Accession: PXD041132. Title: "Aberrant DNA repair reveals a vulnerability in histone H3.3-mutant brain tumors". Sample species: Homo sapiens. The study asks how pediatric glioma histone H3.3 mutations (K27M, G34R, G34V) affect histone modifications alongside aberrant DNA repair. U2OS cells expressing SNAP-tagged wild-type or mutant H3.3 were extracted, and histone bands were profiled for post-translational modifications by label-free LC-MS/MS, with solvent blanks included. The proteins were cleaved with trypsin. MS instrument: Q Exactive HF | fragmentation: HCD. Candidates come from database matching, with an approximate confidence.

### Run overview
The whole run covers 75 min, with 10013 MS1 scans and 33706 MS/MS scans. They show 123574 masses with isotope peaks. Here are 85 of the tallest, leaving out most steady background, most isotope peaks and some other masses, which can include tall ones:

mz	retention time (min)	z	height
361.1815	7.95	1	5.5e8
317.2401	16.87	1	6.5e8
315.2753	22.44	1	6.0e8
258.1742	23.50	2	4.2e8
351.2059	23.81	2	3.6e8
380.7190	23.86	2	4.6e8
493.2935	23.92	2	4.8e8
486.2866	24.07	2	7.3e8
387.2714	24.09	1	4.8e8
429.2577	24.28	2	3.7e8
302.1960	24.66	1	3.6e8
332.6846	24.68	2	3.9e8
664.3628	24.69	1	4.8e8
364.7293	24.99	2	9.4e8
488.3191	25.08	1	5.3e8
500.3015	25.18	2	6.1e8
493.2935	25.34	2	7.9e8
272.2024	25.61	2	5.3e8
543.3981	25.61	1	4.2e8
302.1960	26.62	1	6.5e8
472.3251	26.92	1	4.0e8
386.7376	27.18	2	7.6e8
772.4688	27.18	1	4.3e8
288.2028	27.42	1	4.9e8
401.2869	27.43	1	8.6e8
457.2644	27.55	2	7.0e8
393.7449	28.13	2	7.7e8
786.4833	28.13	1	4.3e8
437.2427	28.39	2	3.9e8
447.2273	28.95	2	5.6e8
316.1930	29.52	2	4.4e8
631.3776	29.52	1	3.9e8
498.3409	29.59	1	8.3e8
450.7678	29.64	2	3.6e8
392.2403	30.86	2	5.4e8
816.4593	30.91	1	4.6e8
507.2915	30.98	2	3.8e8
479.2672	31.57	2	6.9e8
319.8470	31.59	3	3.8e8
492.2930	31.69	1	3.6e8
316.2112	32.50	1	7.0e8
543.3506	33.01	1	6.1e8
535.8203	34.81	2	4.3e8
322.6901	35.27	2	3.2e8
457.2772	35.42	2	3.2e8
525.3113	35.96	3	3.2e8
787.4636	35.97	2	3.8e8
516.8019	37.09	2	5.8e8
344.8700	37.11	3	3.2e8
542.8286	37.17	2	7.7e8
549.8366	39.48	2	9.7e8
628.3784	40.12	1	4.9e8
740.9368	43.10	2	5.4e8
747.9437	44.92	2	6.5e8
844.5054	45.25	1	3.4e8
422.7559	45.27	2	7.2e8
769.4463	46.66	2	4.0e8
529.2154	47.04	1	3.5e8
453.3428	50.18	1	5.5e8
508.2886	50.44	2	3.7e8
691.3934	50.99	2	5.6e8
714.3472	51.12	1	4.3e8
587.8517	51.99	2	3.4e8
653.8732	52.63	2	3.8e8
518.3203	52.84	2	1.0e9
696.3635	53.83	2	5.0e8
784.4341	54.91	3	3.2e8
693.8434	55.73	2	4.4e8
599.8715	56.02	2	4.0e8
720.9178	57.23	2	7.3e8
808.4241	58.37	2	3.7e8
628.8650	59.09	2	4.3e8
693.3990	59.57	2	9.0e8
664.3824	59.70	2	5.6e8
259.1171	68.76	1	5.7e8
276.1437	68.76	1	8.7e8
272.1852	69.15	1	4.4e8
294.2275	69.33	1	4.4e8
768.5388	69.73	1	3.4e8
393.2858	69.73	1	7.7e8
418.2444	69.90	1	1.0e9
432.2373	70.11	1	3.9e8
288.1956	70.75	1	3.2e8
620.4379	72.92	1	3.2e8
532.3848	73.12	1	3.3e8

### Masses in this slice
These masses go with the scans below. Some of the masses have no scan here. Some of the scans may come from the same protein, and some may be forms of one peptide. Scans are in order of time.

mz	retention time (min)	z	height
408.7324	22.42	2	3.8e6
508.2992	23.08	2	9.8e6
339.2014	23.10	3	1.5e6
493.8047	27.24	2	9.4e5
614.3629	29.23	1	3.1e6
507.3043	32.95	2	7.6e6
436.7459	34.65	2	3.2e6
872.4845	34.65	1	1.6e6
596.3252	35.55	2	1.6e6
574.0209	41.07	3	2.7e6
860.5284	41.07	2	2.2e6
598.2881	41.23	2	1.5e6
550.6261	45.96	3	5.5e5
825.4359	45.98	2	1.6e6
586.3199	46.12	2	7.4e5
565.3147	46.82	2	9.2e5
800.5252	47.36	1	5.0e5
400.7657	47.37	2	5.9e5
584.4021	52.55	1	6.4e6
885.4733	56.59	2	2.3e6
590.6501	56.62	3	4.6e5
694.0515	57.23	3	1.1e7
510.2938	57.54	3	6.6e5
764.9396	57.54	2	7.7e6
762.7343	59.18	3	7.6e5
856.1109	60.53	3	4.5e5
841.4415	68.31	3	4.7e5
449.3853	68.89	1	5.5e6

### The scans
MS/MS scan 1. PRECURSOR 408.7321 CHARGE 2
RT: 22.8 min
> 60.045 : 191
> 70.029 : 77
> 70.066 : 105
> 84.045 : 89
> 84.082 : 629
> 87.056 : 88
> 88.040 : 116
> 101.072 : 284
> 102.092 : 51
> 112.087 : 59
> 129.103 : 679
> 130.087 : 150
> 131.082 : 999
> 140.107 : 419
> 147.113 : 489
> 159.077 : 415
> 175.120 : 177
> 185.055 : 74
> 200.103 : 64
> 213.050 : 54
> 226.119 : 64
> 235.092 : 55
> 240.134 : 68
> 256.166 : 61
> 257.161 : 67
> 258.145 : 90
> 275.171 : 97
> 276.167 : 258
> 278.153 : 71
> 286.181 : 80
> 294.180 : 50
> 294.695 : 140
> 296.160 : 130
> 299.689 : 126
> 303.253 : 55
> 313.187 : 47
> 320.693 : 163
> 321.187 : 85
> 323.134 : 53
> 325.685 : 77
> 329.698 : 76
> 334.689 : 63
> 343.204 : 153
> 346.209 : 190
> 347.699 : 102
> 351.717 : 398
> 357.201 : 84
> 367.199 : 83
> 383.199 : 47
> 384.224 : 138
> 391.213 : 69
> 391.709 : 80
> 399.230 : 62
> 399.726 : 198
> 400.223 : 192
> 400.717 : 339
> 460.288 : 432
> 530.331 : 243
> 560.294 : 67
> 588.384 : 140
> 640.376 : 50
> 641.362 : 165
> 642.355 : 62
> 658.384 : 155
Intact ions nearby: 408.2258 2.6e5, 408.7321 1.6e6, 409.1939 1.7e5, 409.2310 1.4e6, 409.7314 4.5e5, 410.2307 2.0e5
Best match: SAQK[+56.0262]AQK
Estimated probability: 90%
Interpreted peaks: 131.082 (a2), 129.103 (y1-H2O), 84.082 (imm K-NH3), 147.113 (y1), 159.077 (b2), 101.072 (imm Q), 530.331 (y4), 399.726 (p-H2O^2+), 400.223 (p-NH3^2+), 60.045 (a1), 346.209 (y3), 641.362 (y5-NH3), 658.384 (y5), 130.087 (y1-NH3), 384.224 (AQK[+56.0262] internal), 275.171 (y2), 258.145 (y2-NH3), 84.045 (imm Q-NH3), 321.187 (y5-NH3^2+), 329.698 (y5^2+), 257.161 (y2-H2O)

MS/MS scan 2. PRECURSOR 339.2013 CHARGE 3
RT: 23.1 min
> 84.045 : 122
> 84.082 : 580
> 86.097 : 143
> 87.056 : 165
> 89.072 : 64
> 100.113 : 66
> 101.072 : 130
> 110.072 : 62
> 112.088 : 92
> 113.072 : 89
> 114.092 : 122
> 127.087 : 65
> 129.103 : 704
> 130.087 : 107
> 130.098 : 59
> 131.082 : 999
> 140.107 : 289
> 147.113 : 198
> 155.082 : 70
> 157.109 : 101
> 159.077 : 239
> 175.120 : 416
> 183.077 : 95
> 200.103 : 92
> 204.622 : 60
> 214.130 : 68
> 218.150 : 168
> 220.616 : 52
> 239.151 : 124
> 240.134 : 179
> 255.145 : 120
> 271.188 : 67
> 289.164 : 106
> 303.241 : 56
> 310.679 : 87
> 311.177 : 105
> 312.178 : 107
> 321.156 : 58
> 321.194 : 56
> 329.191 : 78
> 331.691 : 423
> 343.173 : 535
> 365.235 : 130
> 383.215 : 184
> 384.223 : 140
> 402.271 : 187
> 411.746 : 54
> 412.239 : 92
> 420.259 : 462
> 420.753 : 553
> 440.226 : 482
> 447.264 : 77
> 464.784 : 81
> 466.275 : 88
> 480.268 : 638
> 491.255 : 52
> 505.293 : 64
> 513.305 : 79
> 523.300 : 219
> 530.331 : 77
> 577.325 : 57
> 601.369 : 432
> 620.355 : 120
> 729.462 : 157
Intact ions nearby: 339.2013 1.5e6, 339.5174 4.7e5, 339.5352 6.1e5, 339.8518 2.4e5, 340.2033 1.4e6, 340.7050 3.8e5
Compared with scan 1, this peptide measures about 199.13 Da heavier. The peaks in common include scan 1's b2 and y1. Moved by the same mass: that scan's y4 to 729.462 (y6 here).
Best match: SAQKAQK[+56.0262]AK
Estimated probability: 90%
Interpreted peaks: 131.082 (a2), 129.103 (y1-H2O), 84.082 (imm K-NH3), 420.753 (y7-NH3^2+), 601.369 (y5), 159.077 (b2), 147.113 (y1), 402.271 (y3), 218.150 (y2), 729.462 (y6), 384.223 (AQK[+56.0262] internal), 365.235 (y6^2+), 101.072 (imm Q), 84.045 (imm Q-NH3), 130.087 (y1-NH3), 464.784 (y8^2+), 513.305 (y4-NH3), 530.331 (y4)

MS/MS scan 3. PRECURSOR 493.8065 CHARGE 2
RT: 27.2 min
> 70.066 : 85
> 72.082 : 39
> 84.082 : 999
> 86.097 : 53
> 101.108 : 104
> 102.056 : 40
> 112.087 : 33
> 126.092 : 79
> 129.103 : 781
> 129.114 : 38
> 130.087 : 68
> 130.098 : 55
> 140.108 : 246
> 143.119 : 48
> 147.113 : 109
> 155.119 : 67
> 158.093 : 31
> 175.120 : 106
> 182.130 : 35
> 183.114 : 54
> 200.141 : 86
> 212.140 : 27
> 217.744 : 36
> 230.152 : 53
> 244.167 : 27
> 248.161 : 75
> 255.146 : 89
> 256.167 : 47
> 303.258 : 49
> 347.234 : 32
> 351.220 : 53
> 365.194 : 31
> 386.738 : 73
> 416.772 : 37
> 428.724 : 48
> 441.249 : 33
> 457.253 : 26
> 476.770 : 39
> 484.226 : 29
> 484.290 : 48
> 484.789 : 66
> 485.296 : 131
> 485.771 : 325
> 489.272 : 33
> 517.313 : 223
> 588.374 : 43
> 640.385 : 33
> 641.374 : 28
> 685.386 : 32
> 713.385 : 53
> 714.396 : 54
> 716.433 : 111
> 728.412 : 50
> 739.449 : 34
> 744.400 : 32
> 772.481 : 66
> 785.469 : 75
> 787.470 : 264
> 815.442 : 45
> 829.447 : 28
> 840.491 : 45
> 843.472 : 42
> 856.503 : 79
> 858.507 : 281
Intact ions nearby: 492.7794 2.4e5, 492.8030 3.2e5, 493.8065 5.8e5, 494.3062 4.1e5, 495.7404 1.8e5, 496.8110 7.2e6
Best match: KAAGAGK[+56.0262]VTK
Estimated probability: 90%
Interpreted peaks: 84.082 (imm K-NH3), 129.103 (y1-H2O), 858.507 (y9), 787.470 (y8), 485.296 (p-NH3^2+), 716.433 (y7), 147.113 (y1), 101.108 (a1), 200.141 (b2), 248.161 (y2), 130.087 (y1-NH3), 183.114 (b2-NH3), 230.152 (y2-H2O), 840.491 (b9), 588.374 (y5), 72.082 (imm V), 182.130 (b2-H2O), 739.449 (b8), 640.385 (b7), 347.234 (y3)

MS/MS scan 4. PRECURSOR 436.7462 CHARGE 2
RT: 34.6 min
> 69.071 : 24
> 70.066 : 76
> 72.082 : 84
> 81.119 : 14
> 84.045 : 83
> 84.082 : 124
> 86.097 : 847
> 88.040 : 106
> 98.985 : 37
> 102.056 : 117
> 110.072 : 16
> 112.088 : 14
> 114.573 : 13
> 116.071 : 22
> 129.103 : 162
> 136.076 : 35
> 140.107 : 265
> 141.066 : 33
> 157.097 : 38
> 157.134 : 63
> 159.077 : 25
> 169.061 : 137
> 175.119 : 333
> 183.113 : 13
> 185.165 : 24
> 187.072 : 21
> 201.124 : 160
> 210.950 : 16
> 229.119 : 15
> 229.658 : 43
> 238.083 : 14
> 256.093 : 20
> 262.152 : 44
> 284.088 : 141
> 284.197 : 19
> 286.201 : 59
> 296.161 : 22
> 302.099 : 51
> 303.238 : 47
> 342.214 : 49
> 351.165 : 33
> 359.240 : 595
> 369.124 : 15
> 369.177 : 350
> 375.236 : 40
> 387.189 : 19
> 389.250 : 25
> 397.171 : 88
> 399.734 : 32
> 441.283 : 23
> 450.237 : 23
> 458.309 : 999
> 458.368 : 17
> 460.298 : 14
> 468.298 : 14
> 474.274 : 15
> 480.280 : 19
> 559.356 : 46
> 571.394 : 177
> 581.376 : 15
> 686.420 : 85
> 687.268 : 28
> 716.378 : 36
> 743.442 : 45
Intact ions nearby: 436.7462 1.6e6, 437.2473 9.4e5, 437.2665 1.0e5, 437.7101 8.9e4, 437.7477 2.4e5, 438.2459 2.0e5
Best match: EGDIVK[+56.0262]R
Estimated probability: 90%
Interpreted peaks: 458.309 (y3), 86.097 (imm L/I), 359.240 (y2), 175.119 (y1), 571.394 (y4), 201.124 (DI-CO internal), 284.088 (b3-H2O), 169.061 (b2-H2O), 102.056 (a1), 88.040 (imm D), 397.171 (b4-H2O), 686.420 (y5), 72.082 (imm V), 84.045 (imm E-H2O), 286.201 (y4^2+), 302.099 (b3), 342.214 (y2-NH3), 743.442 (y6), 159.077 (a2), 441.283 (y3-NH3), 187.072 (b2), 284.197 (VK[+56.0262] internal), 229.119 (DI internal), 112.088 (imm R-NH3)

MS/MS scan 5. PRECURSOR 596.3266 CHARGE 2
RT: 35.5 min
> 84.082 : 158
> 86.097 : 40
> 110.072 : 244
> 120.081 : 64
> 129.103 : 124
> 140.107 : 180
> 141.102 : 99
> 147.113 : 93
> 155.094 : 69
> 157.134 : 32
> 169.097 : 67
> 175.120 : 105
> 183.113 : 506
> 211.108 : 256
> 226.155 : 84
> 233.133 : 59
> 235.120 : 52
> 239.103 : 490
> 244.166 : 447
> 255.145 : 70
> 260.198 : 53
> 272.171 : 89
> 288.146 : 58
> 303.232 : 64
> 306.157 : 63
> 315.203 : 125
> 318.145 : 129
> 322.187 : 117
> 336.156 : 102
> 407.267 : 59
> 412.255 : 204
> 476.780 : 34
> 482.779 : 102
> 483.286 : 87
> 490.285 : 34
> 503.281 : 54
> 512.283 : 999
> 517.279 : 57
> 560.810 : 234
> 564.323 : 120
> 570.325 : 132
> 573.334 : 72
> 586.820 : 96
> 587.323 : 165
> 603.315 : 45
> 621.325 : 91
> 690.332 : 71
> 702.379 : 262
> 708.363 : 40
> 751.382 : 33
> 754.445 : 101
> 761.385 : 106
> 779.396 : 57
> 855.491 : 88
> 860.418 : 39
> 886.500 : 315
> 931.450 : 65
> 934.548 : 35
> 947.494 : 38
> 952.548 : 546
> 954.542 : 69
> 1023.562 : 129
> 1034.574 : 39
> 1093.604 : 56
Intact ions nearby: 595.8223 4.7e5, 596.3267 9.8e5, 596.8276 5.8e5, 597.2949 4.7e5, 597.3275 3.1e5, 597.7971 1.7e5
Best match: APHK[+56.0262]ESTLPR
Estimated probability: 90%
Interpreted peaks: 512.283 (y8^2+), 886.500 (y7), 702.379 (y6), 110.072 (imm H), 560.810 (y9^2+), 587.323 (p-H2O^2+), 1023.562 (y8), 175.120 (y1), 141.102 (a2), 272.171 (y2), 573.334 (y5), 255.145 (y2-NH3), 169.097 (b2), 306.157 (b3), 288.146 (b3-H2O), 503.281 (y8-H2O^2+), 86.097 (imm L/I), 490.285 (b4)

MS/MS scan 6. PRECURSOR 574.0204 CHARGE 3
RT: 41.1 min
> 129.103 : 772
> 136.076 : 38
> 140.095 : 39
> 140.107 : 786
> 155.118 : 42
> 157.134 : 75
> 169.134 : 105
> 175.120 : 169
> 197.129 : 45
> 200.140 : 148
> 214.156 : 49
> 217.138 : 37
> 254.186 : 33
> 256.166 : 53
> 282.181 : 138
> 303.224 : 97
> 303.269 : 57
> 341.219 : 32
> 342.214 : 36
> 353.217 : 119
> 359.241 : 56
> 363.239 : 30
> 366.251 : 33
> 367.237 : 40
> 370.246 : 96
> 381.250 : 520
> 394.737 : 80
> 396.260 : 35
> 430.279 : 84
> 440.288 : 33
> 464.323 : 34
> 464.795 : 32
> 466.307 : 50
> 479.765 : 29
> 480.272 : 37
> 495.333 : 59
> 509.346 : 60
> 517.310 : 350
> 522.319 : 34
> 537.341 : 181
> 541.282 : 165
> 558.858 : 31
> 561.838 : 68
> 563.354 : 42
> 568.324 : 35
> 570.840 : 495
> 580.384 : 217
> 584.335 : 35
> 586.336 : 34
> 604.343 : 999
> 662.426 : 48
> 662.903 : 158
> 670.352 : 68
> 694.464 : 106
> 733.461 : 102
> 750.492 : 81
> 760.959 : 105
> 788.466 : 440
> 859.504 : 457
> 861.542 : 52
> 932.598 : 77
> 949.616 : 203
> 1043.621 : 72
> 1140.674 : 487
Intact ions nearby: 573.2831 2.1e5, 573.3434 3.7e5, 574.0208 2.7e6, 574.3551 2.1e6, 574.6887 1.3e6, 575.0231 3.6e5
Best match: KAPVISSTPKLPALAAR
Estimated probability: 90%
Interpreted peaks: 175.120 (y1), 662.903 (y13^2+), 200.140 (b2), 760.959 (y15^2+), 430.279 (y4), 509.346 (b5), 140.095 (b3-H2O^2+), 342.214 (b7^2+), 396.260 (b4)

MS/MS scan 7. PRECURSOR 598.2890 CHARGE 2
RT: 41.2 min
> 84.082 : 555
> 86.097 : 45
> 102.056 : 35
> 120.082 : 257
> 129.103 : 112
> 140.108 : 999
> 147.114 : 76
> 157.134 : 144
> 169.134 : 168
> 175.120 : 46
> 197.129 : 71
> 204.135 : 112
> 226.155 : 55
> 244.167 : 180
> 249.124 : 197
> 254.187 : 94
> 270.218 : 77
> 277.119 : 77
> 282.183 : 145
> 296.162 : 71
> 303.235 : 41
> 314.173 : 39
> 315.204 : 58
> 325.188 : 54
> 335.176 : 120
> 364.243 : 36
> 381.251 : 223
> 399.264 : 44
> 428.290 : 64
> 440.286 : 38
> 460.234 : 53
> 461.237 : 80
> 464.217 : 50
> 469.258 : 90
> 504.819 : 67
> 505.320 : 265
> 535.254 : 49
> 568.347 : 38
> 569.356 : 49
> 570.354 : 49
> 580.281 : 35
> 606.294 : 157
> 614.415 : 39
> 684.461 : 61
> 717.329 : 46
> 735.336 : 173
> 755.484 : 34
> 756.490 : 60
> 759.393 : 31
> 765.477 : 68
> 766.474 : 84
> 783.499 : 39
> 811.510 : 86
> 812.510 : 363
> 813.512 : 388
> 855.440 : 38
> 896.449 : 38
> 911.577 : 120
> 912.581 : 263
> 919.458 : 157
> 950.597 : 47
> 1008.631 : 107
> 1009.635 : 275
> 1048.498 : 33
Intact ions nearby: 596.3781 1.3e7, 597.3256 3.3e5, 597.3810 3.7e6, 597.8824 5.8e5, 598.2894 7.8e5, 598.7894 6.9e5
Best match: FEK[+56.0262]EAAEMGK
Estimated probability: 90%
Interpreted peaks: 84.082 (imm K-NH3), 120.082 (imm F), 249.124 (a2), 735.336 (y7), 919.458 (y8), 606.294 (y6), 335.176 (y3), 204.135 (y2), 129.103 (y1-H2O), 461.237 (b3), 277.119 (b2), 147.114 (y1), 460.234 (y8^2+), 464.217 (y4), 535.254 (y5), 717.329 (y7-H2O), 102.056 (imm E), 1048.498 (y9)

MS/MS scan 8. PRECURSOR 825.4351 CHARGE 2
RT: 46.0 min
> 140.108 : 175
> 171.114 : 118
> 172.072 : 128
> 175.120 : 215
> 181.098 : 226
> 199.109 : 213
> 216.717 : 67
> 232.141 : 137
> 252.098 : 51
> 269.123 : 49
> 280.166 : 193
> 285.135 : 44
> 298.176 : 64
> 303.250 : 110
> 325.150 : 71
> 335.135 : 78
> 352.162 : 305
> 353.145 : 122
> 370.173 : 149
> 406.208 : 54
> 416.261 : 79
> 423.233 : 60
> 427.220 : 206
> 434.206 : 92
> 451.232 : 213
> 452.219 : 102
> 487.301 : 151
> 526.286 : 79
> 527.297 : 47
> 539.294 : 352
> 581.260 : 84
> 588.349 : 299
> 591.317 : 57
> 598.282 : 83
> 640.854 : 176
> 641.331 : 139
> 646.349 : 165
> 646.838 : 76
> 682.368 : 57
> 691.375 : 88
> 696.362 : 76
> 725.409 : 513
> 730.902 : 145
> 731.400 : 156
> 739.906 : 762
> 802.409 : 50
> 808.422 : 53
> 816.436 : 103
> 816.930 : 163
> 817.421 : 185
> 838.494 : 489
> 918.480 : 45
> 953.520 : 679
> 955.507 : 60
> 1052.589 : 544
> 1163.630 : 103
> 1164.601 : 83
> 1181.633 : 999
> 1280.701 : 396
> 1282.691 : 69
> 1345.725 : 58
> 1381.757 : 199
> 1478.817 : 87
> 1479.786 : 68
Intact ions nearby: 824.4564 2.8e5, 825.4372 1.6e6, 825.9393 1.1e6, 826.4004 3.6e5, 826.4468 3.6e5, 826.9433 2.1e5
Best match: GNPTVEVDLHTAK[+56.0262]GR
Estimated probability: 90%
Interpreted peaks: 1181.633 (y10), 739.906 (y13^2+), 953.520 (y8), 1052.589 (y9), 725.409 (y6), 838.494 (y7), 1280.701 (y11), 352.162 (b4-H2O), 588.349 (y5), 181.098 (PT-H2O internal), 175.120 (y1), 199.109 (PT internal), 451.232 (b5-H2O), 427.220 (PTVE internal), 1381.757 (y12), 280.166 (PTV-H2O internal), 640.854 (y11^2+), 816.930 (p-NH3^2+), 731.400 (y13-H2O^2+ isotope), 487.301 (y4), 370.173 (b4), 730.902 (y13-H2O^2+), 232.141 (y2), 172.072 (b2), 353.145 (b4-NH3), 171.114 (PT-CO internal), 1163.630 (y10-H2O), 816.436 (p-H2O^2+), 452.219 (b5-NH3), 691.375 (y12^2+), 581.260 (b6-NH3), 598.282 (b6), 1164.601 (y10-NH3), 526.286 (PTVEV internal), 416.261 (y3), 298.176 (PTV internal), 423.233 (LHTA internal), 591.317 (y10^2+), 682.368 (y12-H2O^2+), 252.098 (b3-NH3), 269.123 (b3)

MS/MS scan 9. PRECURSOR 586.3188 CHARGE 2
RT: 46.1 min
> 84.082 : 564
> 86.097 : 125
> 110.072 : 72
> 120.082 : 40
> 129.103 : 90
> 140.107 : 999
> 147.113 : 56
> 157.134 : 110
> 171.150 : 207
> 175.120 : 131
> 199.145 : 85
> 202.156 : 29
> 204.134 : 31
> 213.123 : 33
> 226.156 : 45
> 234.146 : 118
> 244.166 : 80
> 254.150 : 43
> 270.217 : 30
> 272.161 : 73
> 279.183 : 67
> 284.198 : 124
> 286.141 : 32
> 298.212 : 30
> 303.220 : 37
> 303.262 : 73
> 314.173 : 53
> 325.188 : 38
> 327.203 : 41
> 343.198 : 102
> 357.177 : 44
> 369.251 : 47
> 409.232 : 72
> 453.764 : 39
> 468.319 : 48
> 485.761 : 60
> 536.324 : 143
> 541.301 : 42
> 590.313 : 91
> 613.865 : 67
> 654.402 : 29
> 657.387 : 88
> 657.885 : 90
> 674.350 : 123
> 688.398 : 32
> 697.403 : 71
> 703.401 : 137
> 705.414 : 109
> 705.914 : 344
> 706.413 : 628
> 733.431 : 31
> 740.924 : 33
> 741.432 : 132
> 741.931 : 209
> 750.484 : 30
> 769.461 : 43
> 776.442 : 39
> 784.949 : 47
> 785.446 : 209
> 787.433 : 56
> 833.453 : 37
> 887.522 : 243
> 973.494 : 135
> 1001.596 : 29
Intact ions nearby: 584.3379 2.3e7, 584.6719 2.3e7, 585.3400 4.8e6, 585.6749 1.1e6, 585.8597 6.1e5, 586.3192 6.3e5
Best match: VVDALGNAIDGK
Estimated probability: 90%
Interpreted peaks: 84.082 (imm K-NH3), 171.150 (a2), 973.494 (y10), 86.097 (imm L/I), 674.350 (y7), 129.103 (y1-H2O), 199.145 (b2), 147.113 (y1), 787.433 (y8), 314.173 (b3), 204.134 (y2)

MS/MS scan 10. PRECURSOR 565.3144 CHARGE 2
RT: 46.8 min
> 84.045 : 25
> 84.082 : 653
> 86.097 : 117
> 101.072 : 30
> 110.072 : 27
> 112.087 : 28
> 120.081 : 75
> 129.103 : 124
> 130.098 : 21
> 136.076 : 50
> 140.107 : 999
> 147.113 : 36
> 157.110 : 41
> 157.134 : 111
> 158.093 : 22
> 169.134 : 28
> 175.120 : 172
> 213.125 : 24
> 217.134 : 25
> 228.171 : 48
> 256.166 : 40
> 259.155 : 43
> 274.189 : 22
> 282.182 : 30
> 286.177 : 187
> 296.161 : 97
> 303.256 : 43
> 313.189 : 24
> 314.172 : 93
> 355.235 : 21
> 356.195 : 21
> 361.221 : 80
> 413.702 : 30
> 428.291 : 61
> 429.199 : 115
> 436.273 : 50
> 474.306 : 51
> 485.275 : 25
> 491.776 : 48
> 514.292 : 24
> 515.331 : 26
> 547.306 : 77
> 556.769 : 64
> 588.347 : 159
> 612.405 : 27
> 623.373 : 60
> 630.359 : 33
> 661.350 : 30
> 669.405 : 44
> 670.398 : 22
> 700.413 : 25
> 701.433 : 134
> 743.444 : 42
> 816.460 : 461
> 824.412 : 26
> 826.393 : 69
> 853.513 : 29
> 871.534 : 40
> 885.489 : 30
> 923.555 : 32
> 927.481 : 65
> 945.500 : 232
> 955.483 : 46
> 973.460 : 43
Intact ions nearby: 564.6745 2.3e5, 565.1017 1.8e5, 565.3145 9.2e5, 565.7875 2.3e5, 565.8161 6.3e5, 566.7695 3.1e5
Best match: K[+56.0262]EDINLSVR
Estimated probability: 85%
Interpreted peaks: 816.460 (y7), 945.500 (y8), 286.177 (a2), 175.120 (y1), 588.347 (y5), 701.433 (y6), 86.097 (imm L/I), 429.199 (b3), 157.134 (a1), 296.161 (b2-H2O), 314.172 (b2), 361.221 (y3), 474.306 (y4), 157.110 (y1-H2O), 112.087 (imm R-NH3), 84.045 (imm E-H2O), 274.189 (y2), 158.093 (y1-NH3)

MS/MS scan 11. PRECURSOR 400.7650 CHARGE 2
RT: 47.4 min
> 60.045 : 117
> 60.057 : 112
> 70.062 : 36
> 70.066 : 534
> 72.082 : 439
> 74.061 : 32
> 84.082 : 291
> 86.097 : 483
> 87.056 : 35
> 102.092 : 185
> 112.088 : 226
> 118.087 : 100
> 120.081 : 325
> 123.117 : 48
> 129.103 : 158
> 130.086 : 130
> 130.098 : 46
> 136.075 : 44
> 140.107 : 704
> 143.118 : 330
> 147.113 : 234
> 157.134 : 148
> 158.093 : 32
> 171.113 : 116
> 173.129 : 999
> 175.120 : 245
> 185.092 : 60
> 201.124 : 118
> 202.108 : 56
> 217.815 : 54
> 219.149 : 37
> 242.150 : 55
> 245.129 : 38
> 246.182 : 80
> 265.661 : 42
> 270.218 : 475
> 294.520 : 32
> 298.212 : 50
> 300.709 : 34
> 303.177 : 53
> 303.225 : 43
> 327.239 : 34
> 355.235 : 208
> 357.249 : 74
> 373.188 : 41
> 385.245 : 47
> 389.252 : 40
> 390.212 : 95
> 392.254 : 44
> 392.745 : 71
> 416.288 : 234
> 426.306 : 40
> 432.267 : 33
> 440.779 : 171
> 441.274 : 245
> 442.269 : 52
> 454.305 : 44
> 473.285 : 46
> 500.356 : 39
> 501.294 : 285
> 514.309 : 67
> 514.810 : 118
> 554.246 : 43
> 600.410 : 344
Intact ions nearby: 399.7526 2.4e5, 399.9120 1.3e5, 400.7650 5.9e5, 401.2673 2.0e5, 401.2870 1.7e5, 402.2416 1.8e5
Best match: SLK[+56.0262]GLVK
Estimated probability: 90%
Interpreted peaks: 173.129 (a2), 86.097 (imm L/I), 72.082 (imm V), 600.410 (y5), 84.082 (imm K-NH3), 416.288 (y4), 147.113 (y1), 355.235 (LK[+56.0262]G internal), 129.103 (y1-H2O), 130.086 (y1-NH3), 201.124 (b2), 60.045 (a1), 246.182 (y2), 357.249 (y6^2+), 442.269 (b4), 385.245 (b3), 454.305 (K[+56.0262]GLV internal), 392.254 (p-NH3^2+), 300.709 (y5^2+)

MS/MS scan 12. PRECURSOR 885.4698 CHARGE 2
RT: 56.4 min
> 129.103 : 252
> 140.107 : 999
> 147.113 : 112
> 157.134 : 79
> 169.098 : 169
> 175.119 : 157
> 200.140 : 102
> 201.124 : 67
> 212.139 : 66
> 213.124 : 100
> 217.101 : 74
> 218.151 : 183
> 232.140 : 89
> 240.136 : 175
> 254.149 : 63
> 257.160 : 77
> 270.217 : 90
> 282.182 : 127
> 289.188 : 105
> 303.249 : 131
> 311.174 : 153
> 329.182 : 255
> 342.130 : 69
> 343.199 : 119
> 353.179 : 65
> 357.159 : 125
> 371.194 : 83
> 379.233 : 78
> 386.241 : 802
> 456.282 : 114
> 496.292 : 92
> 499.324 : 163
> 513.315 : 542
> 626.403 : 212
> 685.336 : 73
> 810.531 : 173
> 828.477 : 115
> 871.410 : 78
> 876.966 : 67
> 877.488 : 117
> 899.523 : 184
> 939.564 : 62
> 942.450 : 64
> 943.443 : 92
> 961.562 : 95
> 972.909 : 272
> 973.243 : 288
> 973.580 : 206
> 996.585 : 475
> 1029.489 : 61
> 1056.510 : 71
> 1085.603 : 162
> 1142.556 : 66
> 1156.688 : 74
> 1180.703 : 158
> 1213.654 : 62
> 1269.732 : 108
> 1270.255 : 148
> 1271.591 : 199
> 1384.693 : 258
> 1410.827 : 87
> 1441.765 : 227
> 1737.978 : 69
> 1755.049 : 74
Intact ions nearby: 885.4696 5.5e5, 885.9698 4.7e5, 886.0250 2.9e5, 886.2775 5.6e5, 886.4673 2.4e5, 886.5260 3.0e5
Best match: KAEPMQWASLELPAAK
Estimated probability: 99%
Interpreted peaks: 386.241 (y4), 1384.693 (b12), 329.182 (b3), 129.103 (y1-H2O), 1441.765 (y13), 1271.591 (b11), 899.523 (y9), 218.151 (y2), 240.136 (PAA internal), 499.324 (y5), 1085.603 (y10), 311.174 (b3-H2O), 282.182 (LPA internal), 357.159 (PMQ internal), 828.477 (y8), 147.113 (y1), 289.188 (y3), 200.140 (b2), 871.410 (b7), 685.336 (b6), 201.124 (y2-NH3), 876.966 (p-NH3^2+), 1142.556 (b10), 942.450 (b8), 1213.654 (y11), 1029.489 (b9)

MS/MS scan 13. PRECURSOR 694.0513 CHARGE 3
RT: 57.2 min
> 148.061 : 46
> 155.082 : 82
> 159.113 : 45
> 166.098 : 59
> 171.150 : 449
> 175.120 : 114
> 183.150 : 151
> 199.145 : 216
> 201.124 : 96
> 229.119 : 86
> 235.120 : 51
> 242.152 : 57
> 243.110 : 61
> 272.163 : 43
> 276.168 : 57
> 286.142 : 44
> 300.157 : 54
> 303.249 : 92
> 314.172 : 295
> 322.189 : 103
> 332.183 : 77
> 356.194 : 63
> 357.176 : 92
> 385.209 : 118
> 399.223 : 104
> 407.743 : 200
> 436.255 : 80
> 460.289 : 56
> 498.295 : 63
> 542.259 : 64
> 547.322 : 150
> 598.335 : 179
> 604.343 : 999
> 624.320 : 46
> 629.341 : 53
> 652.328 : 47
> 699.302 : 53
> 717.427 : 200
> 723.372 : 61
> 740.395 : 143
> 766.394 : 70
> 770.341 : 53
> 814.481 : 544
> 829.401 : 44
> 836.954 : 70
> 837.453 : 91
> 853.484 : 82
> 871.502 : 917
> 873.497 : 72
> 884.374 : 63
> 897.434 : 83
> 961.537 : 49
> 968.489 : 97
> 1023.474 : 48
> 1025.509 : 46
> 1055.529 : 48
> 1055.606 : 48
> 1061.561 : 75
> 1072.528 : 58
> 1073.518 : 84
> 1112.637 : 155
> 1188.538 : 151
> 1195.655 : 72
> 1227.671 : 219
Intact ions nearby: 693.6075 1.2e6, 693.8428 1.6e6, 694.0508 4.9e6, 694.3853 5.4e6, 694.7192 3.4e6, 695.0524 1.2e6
Against scan 9, the neutral mass is about 908.51 Da heavier. Recurring here: that scan's b2 and b3. Shifted by that mass: scan 9's y2 to 1112.637 (y10 here).
Best match: VVDALGNAIDGK[+56.0262]GPIGSK[+56.0262]TR
Estimated probability: 90%
Interpreted peaks: 604.343 (y5), 871.502 (y8), 814.481 (y7), 171.150 (a2), 314.172 (b3), 1227.671 (y11), 199.145 (b2), 717.427 (y6), 407.743 (y7^2+), 1112.637 (y10), 547.322 (y4), 740.395 (b8), 385.209 (b4), 175.120 (y1), 399.223 (VDAL internal), 201.124 (ID-CO internal), 357.176 (DGK[+56.0262] internal), 229.119 (ID internal), 155.082 (GP internal), 853.484 (b9), 436.255 (y8^2+), 356.194 (ALGN internal), 498.295 (b5), 723.372 (b8-NH3), 243.110 (GNA internal), 276.168 (y2), 242.152 (GK[+56.0262] internal), 460.289 (y3), 300.157 (DAL internal), 652.328 (b7-NH3), 286.142 (VDA internal), 272.163 (SK[+56.0262] internal)

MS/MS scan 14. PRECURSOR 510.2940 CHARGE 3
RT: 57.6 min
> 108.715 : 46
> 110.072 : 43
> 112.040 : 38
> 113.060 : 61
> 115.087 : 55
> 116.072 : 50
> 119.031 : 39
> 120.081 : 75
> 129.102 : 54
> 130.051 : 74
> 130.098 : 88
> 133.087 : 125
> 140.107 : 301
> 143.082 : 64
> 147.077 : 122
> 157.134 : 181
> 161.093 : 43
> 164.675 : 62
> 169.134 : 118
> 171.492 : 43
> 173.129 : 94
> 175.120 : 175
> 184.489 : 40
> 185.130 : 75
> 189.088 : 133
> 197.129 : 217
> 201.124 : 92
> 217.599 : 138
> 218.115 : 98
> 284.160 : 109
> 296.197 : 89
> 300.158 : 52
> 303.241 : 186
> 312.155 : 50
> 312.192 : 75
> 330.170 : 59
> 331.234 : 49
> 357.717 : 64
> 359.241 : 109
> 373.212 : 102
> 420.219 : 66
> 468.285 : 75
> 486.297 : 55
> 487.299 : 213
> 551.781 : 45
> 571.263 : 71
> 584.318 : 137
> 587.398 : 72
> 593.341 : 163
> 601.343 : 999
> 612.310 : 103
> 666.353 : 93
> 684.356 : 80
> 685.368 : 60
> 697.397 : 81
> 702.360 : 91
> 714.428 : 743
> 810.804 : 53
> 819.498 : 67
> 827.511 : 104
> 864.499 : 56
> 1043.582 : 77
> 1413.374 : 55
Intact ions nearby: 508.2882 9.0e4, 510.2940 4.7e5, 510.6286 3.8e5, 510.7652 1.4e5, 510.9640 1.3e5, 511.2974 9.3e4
Best match: TSIAIDTIINQK[+56.0262]R
Estimated probability: 90%
Interpreted peaks: 601.343 (y4), 714.428 (y5), 487.299 (y3), 157.134 (IA-CO internal), 175.120 (y1), 584.318 (y4-NH3), 189.088 (b2), 359.241 (y2), 284.160 (b3-H2O), 827.511 (y6), 373.212 (b4), 173.129 (SI-CO internal), 201.124 (SI internal), 702.360 (b7), 697.397 (y5-NH3), 684.356 (b7-H2O), 1043.582 (y8), 185.130 (IA internal), 468.285 (b5-H2O), 357.717 (y5^2+), 486.297 (b5), 300.158 (AID internal), 161.093 (a2)

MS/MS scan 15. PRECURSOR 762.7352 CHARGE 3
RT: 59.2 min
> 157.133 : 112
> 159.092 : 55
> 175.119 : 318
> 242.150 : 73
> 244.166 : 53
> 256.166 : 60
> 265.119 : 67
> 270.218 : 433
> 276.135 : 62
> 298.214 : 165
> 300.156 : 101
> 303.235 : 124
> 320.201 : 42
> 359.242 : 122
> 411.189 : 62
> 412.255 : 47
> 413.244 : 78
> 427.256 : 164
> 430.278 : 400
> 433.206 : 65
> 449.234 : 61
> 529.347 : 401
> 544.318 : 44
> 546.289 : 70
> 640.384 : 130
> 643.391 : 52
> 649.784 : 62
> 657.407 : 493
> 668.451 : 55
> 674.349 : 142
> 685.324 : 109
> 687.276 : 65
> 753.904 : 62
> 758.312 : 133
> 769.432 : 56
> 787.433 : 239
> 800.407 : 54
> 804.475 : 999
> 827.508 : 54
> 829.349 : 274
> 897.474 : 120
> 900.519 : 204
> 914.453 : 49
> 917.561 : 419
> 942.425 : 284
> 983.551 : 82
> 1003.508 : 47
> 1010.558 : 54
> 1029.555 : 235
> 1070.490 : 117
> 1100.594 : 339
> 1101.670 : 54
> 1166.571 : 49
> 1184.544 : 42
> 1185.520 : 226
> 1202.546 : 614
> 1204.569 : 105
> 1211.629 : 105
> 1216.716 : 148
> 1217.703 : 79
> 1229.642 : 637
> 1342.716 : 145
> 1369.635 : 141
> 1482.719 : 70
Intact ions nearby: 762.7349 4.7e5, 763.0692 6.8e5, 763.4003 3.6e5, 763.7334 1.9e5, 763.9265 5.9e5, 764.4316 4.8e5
Best match: YEQEHAAIQDK[+56.0262]LFQVAK[+56.0262]R
Estimated probability: 90%
Interpreted peaks: 804.475 (y6), 657.407 (y5), 270.218 (K[+56.0262]L-CO internal), 917.561 (y7), 529.347 (y4), 430.278 (y3), 175.119 (y1), 942.425 (b8), 829.349 (b7), 1185.520 (b10), 298.214 (K[+56.0262]L internal), 1216.716 (y9), 1369.635 (b11), 758.312 (b6), 640.384 (y5-NH3), 359.242 (y2), 1070.490 (b9), 685.324 (b11^2+), 300.156 (DK[+56.0262] internal), 413.244 (DK[+56.0262]L internal), 242.150 (IQ internal), 1482.719 (b12), 265.119 (a2), 687.276 (b5), 276.135 (FQ internal), 256.166 (AK[+56.0262] internal), 1101.670 (y8)

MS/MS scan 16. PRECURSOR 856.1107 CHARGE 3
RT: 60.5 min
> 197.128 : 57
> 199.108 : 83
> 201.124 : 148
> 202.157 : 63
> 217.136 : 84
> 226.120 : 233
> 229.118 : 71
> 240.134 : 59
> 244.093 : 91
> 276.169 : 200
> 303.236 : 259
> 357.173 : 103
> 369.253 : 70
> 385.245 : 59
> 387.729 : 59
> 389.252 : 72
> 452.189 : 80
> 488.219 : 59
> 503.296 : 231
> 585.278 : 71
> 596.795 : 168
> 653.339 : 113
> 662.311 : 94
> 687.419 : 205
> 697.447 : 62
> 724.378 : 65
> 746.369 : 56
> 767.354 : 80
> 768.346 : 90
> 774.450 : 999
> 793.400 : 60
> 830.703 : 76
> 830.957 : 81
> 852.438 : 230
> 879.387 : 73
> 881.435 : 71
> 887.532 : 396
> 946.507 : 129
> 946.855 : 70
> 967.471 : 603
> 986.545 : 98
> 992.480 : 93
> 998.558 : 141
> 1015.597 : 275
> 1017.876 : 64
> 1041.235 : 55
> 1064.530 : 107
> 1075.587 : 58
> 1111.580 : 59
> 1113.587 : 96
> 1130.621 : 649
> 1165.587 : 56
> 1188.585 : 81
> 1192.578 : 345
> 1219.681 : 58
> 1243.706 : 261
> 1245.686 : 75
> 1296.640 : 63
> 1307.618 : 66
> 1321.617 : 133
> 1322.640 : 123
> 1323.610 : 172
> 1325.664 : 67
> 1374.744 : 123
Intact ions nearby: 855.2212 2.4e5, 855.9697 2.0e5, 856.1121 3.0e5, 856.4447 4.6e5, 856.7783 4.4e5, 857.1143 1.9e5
Best match: SILAMHAQDPQMLDQLSK[+56.0262]NITR
Estimated probability: 90%
Interpreted peaks: 774.450 (y6), 1130.621 (y9), 967.471 (b9), 887.532 (y7), 1192.578 (b11), 1015.597 (y8), 1243.706 (y10), 226.120 (PQ internal), 503.296 (y4), 852.438 (b8), 687.419 (y5), 276.169 (y2), 1323.610 (b12), 596.795 (b11^2+), 201.124 (b2), 998.558 (y8-NH3), 1374.744 (y11), 653.339 (b6), 1064.530 (b10), 1113.587 (y9-NH3), 662.311 (b12^2+), 244.093 (QD internal), 452.189 (HAQD internal), 767.354 (b14-H2O^2+), 389.252 (y3), 229.118 (LD internal), 724.378 (b7), 387.729 (y6^2+), 385.245 (b4), 488.219 (QMLD internal)

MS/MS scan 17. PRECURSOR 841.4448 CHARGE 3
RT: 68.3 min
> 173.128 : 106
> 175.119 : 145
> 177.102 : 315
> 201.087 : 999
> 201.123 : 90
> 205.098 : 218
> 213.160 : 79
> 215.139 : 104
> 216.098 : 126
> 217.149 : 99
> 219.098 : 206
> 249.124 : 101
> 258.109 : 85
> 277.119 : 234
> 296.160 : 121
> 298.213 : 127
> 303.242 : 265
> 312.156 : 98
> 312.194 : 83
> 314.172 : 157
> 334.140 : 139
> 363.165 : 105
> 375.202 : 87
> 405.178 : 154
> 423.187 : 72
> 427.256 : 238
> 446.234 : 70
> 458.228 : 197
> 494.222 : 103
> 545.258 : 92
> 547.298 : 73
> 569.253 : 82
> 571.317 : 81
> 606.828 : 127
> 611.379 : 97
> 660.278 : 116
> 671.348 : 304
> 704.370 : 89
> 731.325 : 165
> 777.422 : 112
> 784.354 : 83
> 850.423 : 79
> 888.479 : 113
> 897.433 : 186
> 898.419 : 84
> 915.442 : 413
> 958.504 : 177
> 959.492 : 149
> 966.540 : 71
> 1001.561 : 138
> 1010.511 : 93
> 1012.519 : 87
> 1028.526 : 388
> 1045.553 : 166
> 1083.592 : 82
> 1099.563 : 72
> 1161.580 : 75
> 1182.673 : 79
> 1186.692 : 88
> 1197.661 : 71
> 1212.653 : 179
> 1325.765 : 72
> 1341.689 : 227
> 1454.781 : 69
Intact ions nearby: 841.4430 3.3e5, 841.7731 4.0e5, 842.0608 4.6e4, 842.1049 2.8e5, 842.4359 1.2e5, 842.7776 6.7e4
Best match: ISEQSDAK[+56.0262]LK[+56.0262]EIVTNFLAGFEA
Estimated probability: 90%
Interpreted peaks: 201.087 (y2-H2O), 915.442 (b8), 1028.526 (b9), 177.102 (GF-CO internal), 671.348 (b11^2+), 427.256 (LK[+56.0262]E internal), 277.119 (FE internal), 1341.689 (b11), 205.098 (GF internal), 219.098 (y2), 458.228 (b4), 897.433 (b8-H2O), 1212.653 (b10), 958.504 (b16^2+), 731.325 (b7), 314.172 (K[+56.0262]E internal), 405.178 (y4-H2O), 334.140 (GFE internal), 606.828 (b10^2+), 298.213 (K[+56.0262]L internal), 216.098 (QS internal), 296.160 (K[+56.0262]E-H2O internal), 660.278 (b6), 777.422 (b13^2+), 173.128 (a2), 363.165 (TNF internal), 494.222 (y5), 249.124 (FE-CO internal), 312.156 (b3-H2O), 611.379 (K[+56.0262]LK[+56.0262]E internal), 1010.511 (b9-H2O), 545.258 (b5), 201.123 (b2), 375.202 (NFL internal), 258.109 (EQ internal), 898.419 (b8-NH3), 213.160 (IV internal), 850.423 (y8-H2O), 1161.580 (y20^2+), 423.187 (y4), 1454.781 (b12)

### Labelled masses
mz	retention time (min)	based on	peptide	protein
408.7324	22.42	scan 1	SAQK[+56.0262]AQK	EEF1A1 (or a close relative)
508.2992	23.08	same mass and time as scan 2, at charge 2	SAQKAQK[+56.0262]AK	EEF1A1 (or a close relative)
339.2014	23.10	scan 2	SAQKAQK[+56.0262]AK	EEF1A1 (or a close relative)
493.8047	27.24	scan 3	KAAGAGK[+56.0262]VTK	EEF1A1 (or a close relative)
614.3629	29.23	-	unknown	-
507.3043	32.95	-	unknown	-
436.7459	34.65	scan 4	EGDIVK[+56.0262]R	ATP5F1A
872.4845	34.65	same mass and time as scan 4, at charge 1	EGDIVK[+56.0262]R	ATP5F1A
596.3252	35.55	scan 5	APHK[+56.0262]ESTLPR	CHCHD6
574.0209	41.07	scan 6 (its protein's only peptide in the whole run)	KAPVISSTPKLPALAAR	MORC2 (rests on one peptide)
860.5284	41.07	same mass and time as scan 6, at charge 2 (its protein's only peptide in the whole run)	KAPVISSTPKLPALAAR	MORC2 (rests on one peptide)
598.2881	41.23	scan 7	FEK[+56.0262]EAAEMGK	EEF1A1 (or a close relative)
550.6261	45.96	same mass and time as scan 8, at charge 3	GNPTVEVDLHTAK[+56.0262]GR	ENO3
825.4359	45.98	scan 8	GNPTVEVDLHTAK[+56.0262]GR	ENO3
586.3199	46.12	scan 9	VVDALGNAIDGK	ATP5F1A
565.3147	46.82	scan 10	K[+56.0262]EDINLSVR	TRIP13
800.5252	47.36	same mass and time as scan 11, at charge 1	SLK[+56.0262]GLVK	PSMG1
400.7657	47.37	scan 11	SLK[+56.0262]GLVK	PSMG1
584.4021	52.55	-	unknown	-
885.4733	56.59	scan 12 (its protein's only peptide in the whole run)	KAEPMQWASLELPAAK	CHORDC1 (rests on one peptide)
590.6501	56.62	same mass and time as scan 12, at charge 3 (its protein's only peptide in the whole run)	KAEPMQWASLELPAAK	CHORDC1 (rests on one peptide)
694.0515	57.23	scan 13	VVDALGNAIDGK[+56.0262]GPIGSK[+56.0262]TR	ATP5F1A
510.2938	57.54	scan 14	TSIAIDTIINQK[+56.0262]R	ATP5F1A
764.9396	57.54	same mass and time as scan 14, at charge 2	TSIAIDTIINQK[+56.0262]R	ATP5F1A
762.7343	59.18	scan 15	YEQEHAAIQDK[+56.0262]LFQVAK[+56.0262]R	CHCHD6
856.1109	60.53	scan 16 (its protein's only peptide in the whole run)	SILAMHAQDPQMLDQLSK[+56.0262]NITR	LDB1 (rests on one peptide)
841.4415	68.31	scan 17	ISEQSDAK[+56.0262]LK[+56.0262]EIVTNFLAGFEA	ATP5F1A
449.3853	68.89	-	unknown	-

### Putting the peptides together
- Scans 1, 2, 3 and 7: 4 peptides of Elongation factor 1-alpha 1 (EEF1A1, P68104). These scans cover residues 42-51 and 444-462 of its 462 residues. Each could also come from a close relative.
- Scans 4, 9, 13, 14 and 17: 5 peptides of ATP synthase F(1) complex subunit alpha, mitochondrial (ATP5F1A, P25705). These scans cover residues 127-133, 150-169, 219-231 and 532-553 of its 553 residues.
- Scans 5 and 15: 2 peptides of MICOS complex subunit MIC25 (CHCHD6, Q9BRQ6). These scans cover residues 62-71 and 90-107 of its 235 residues.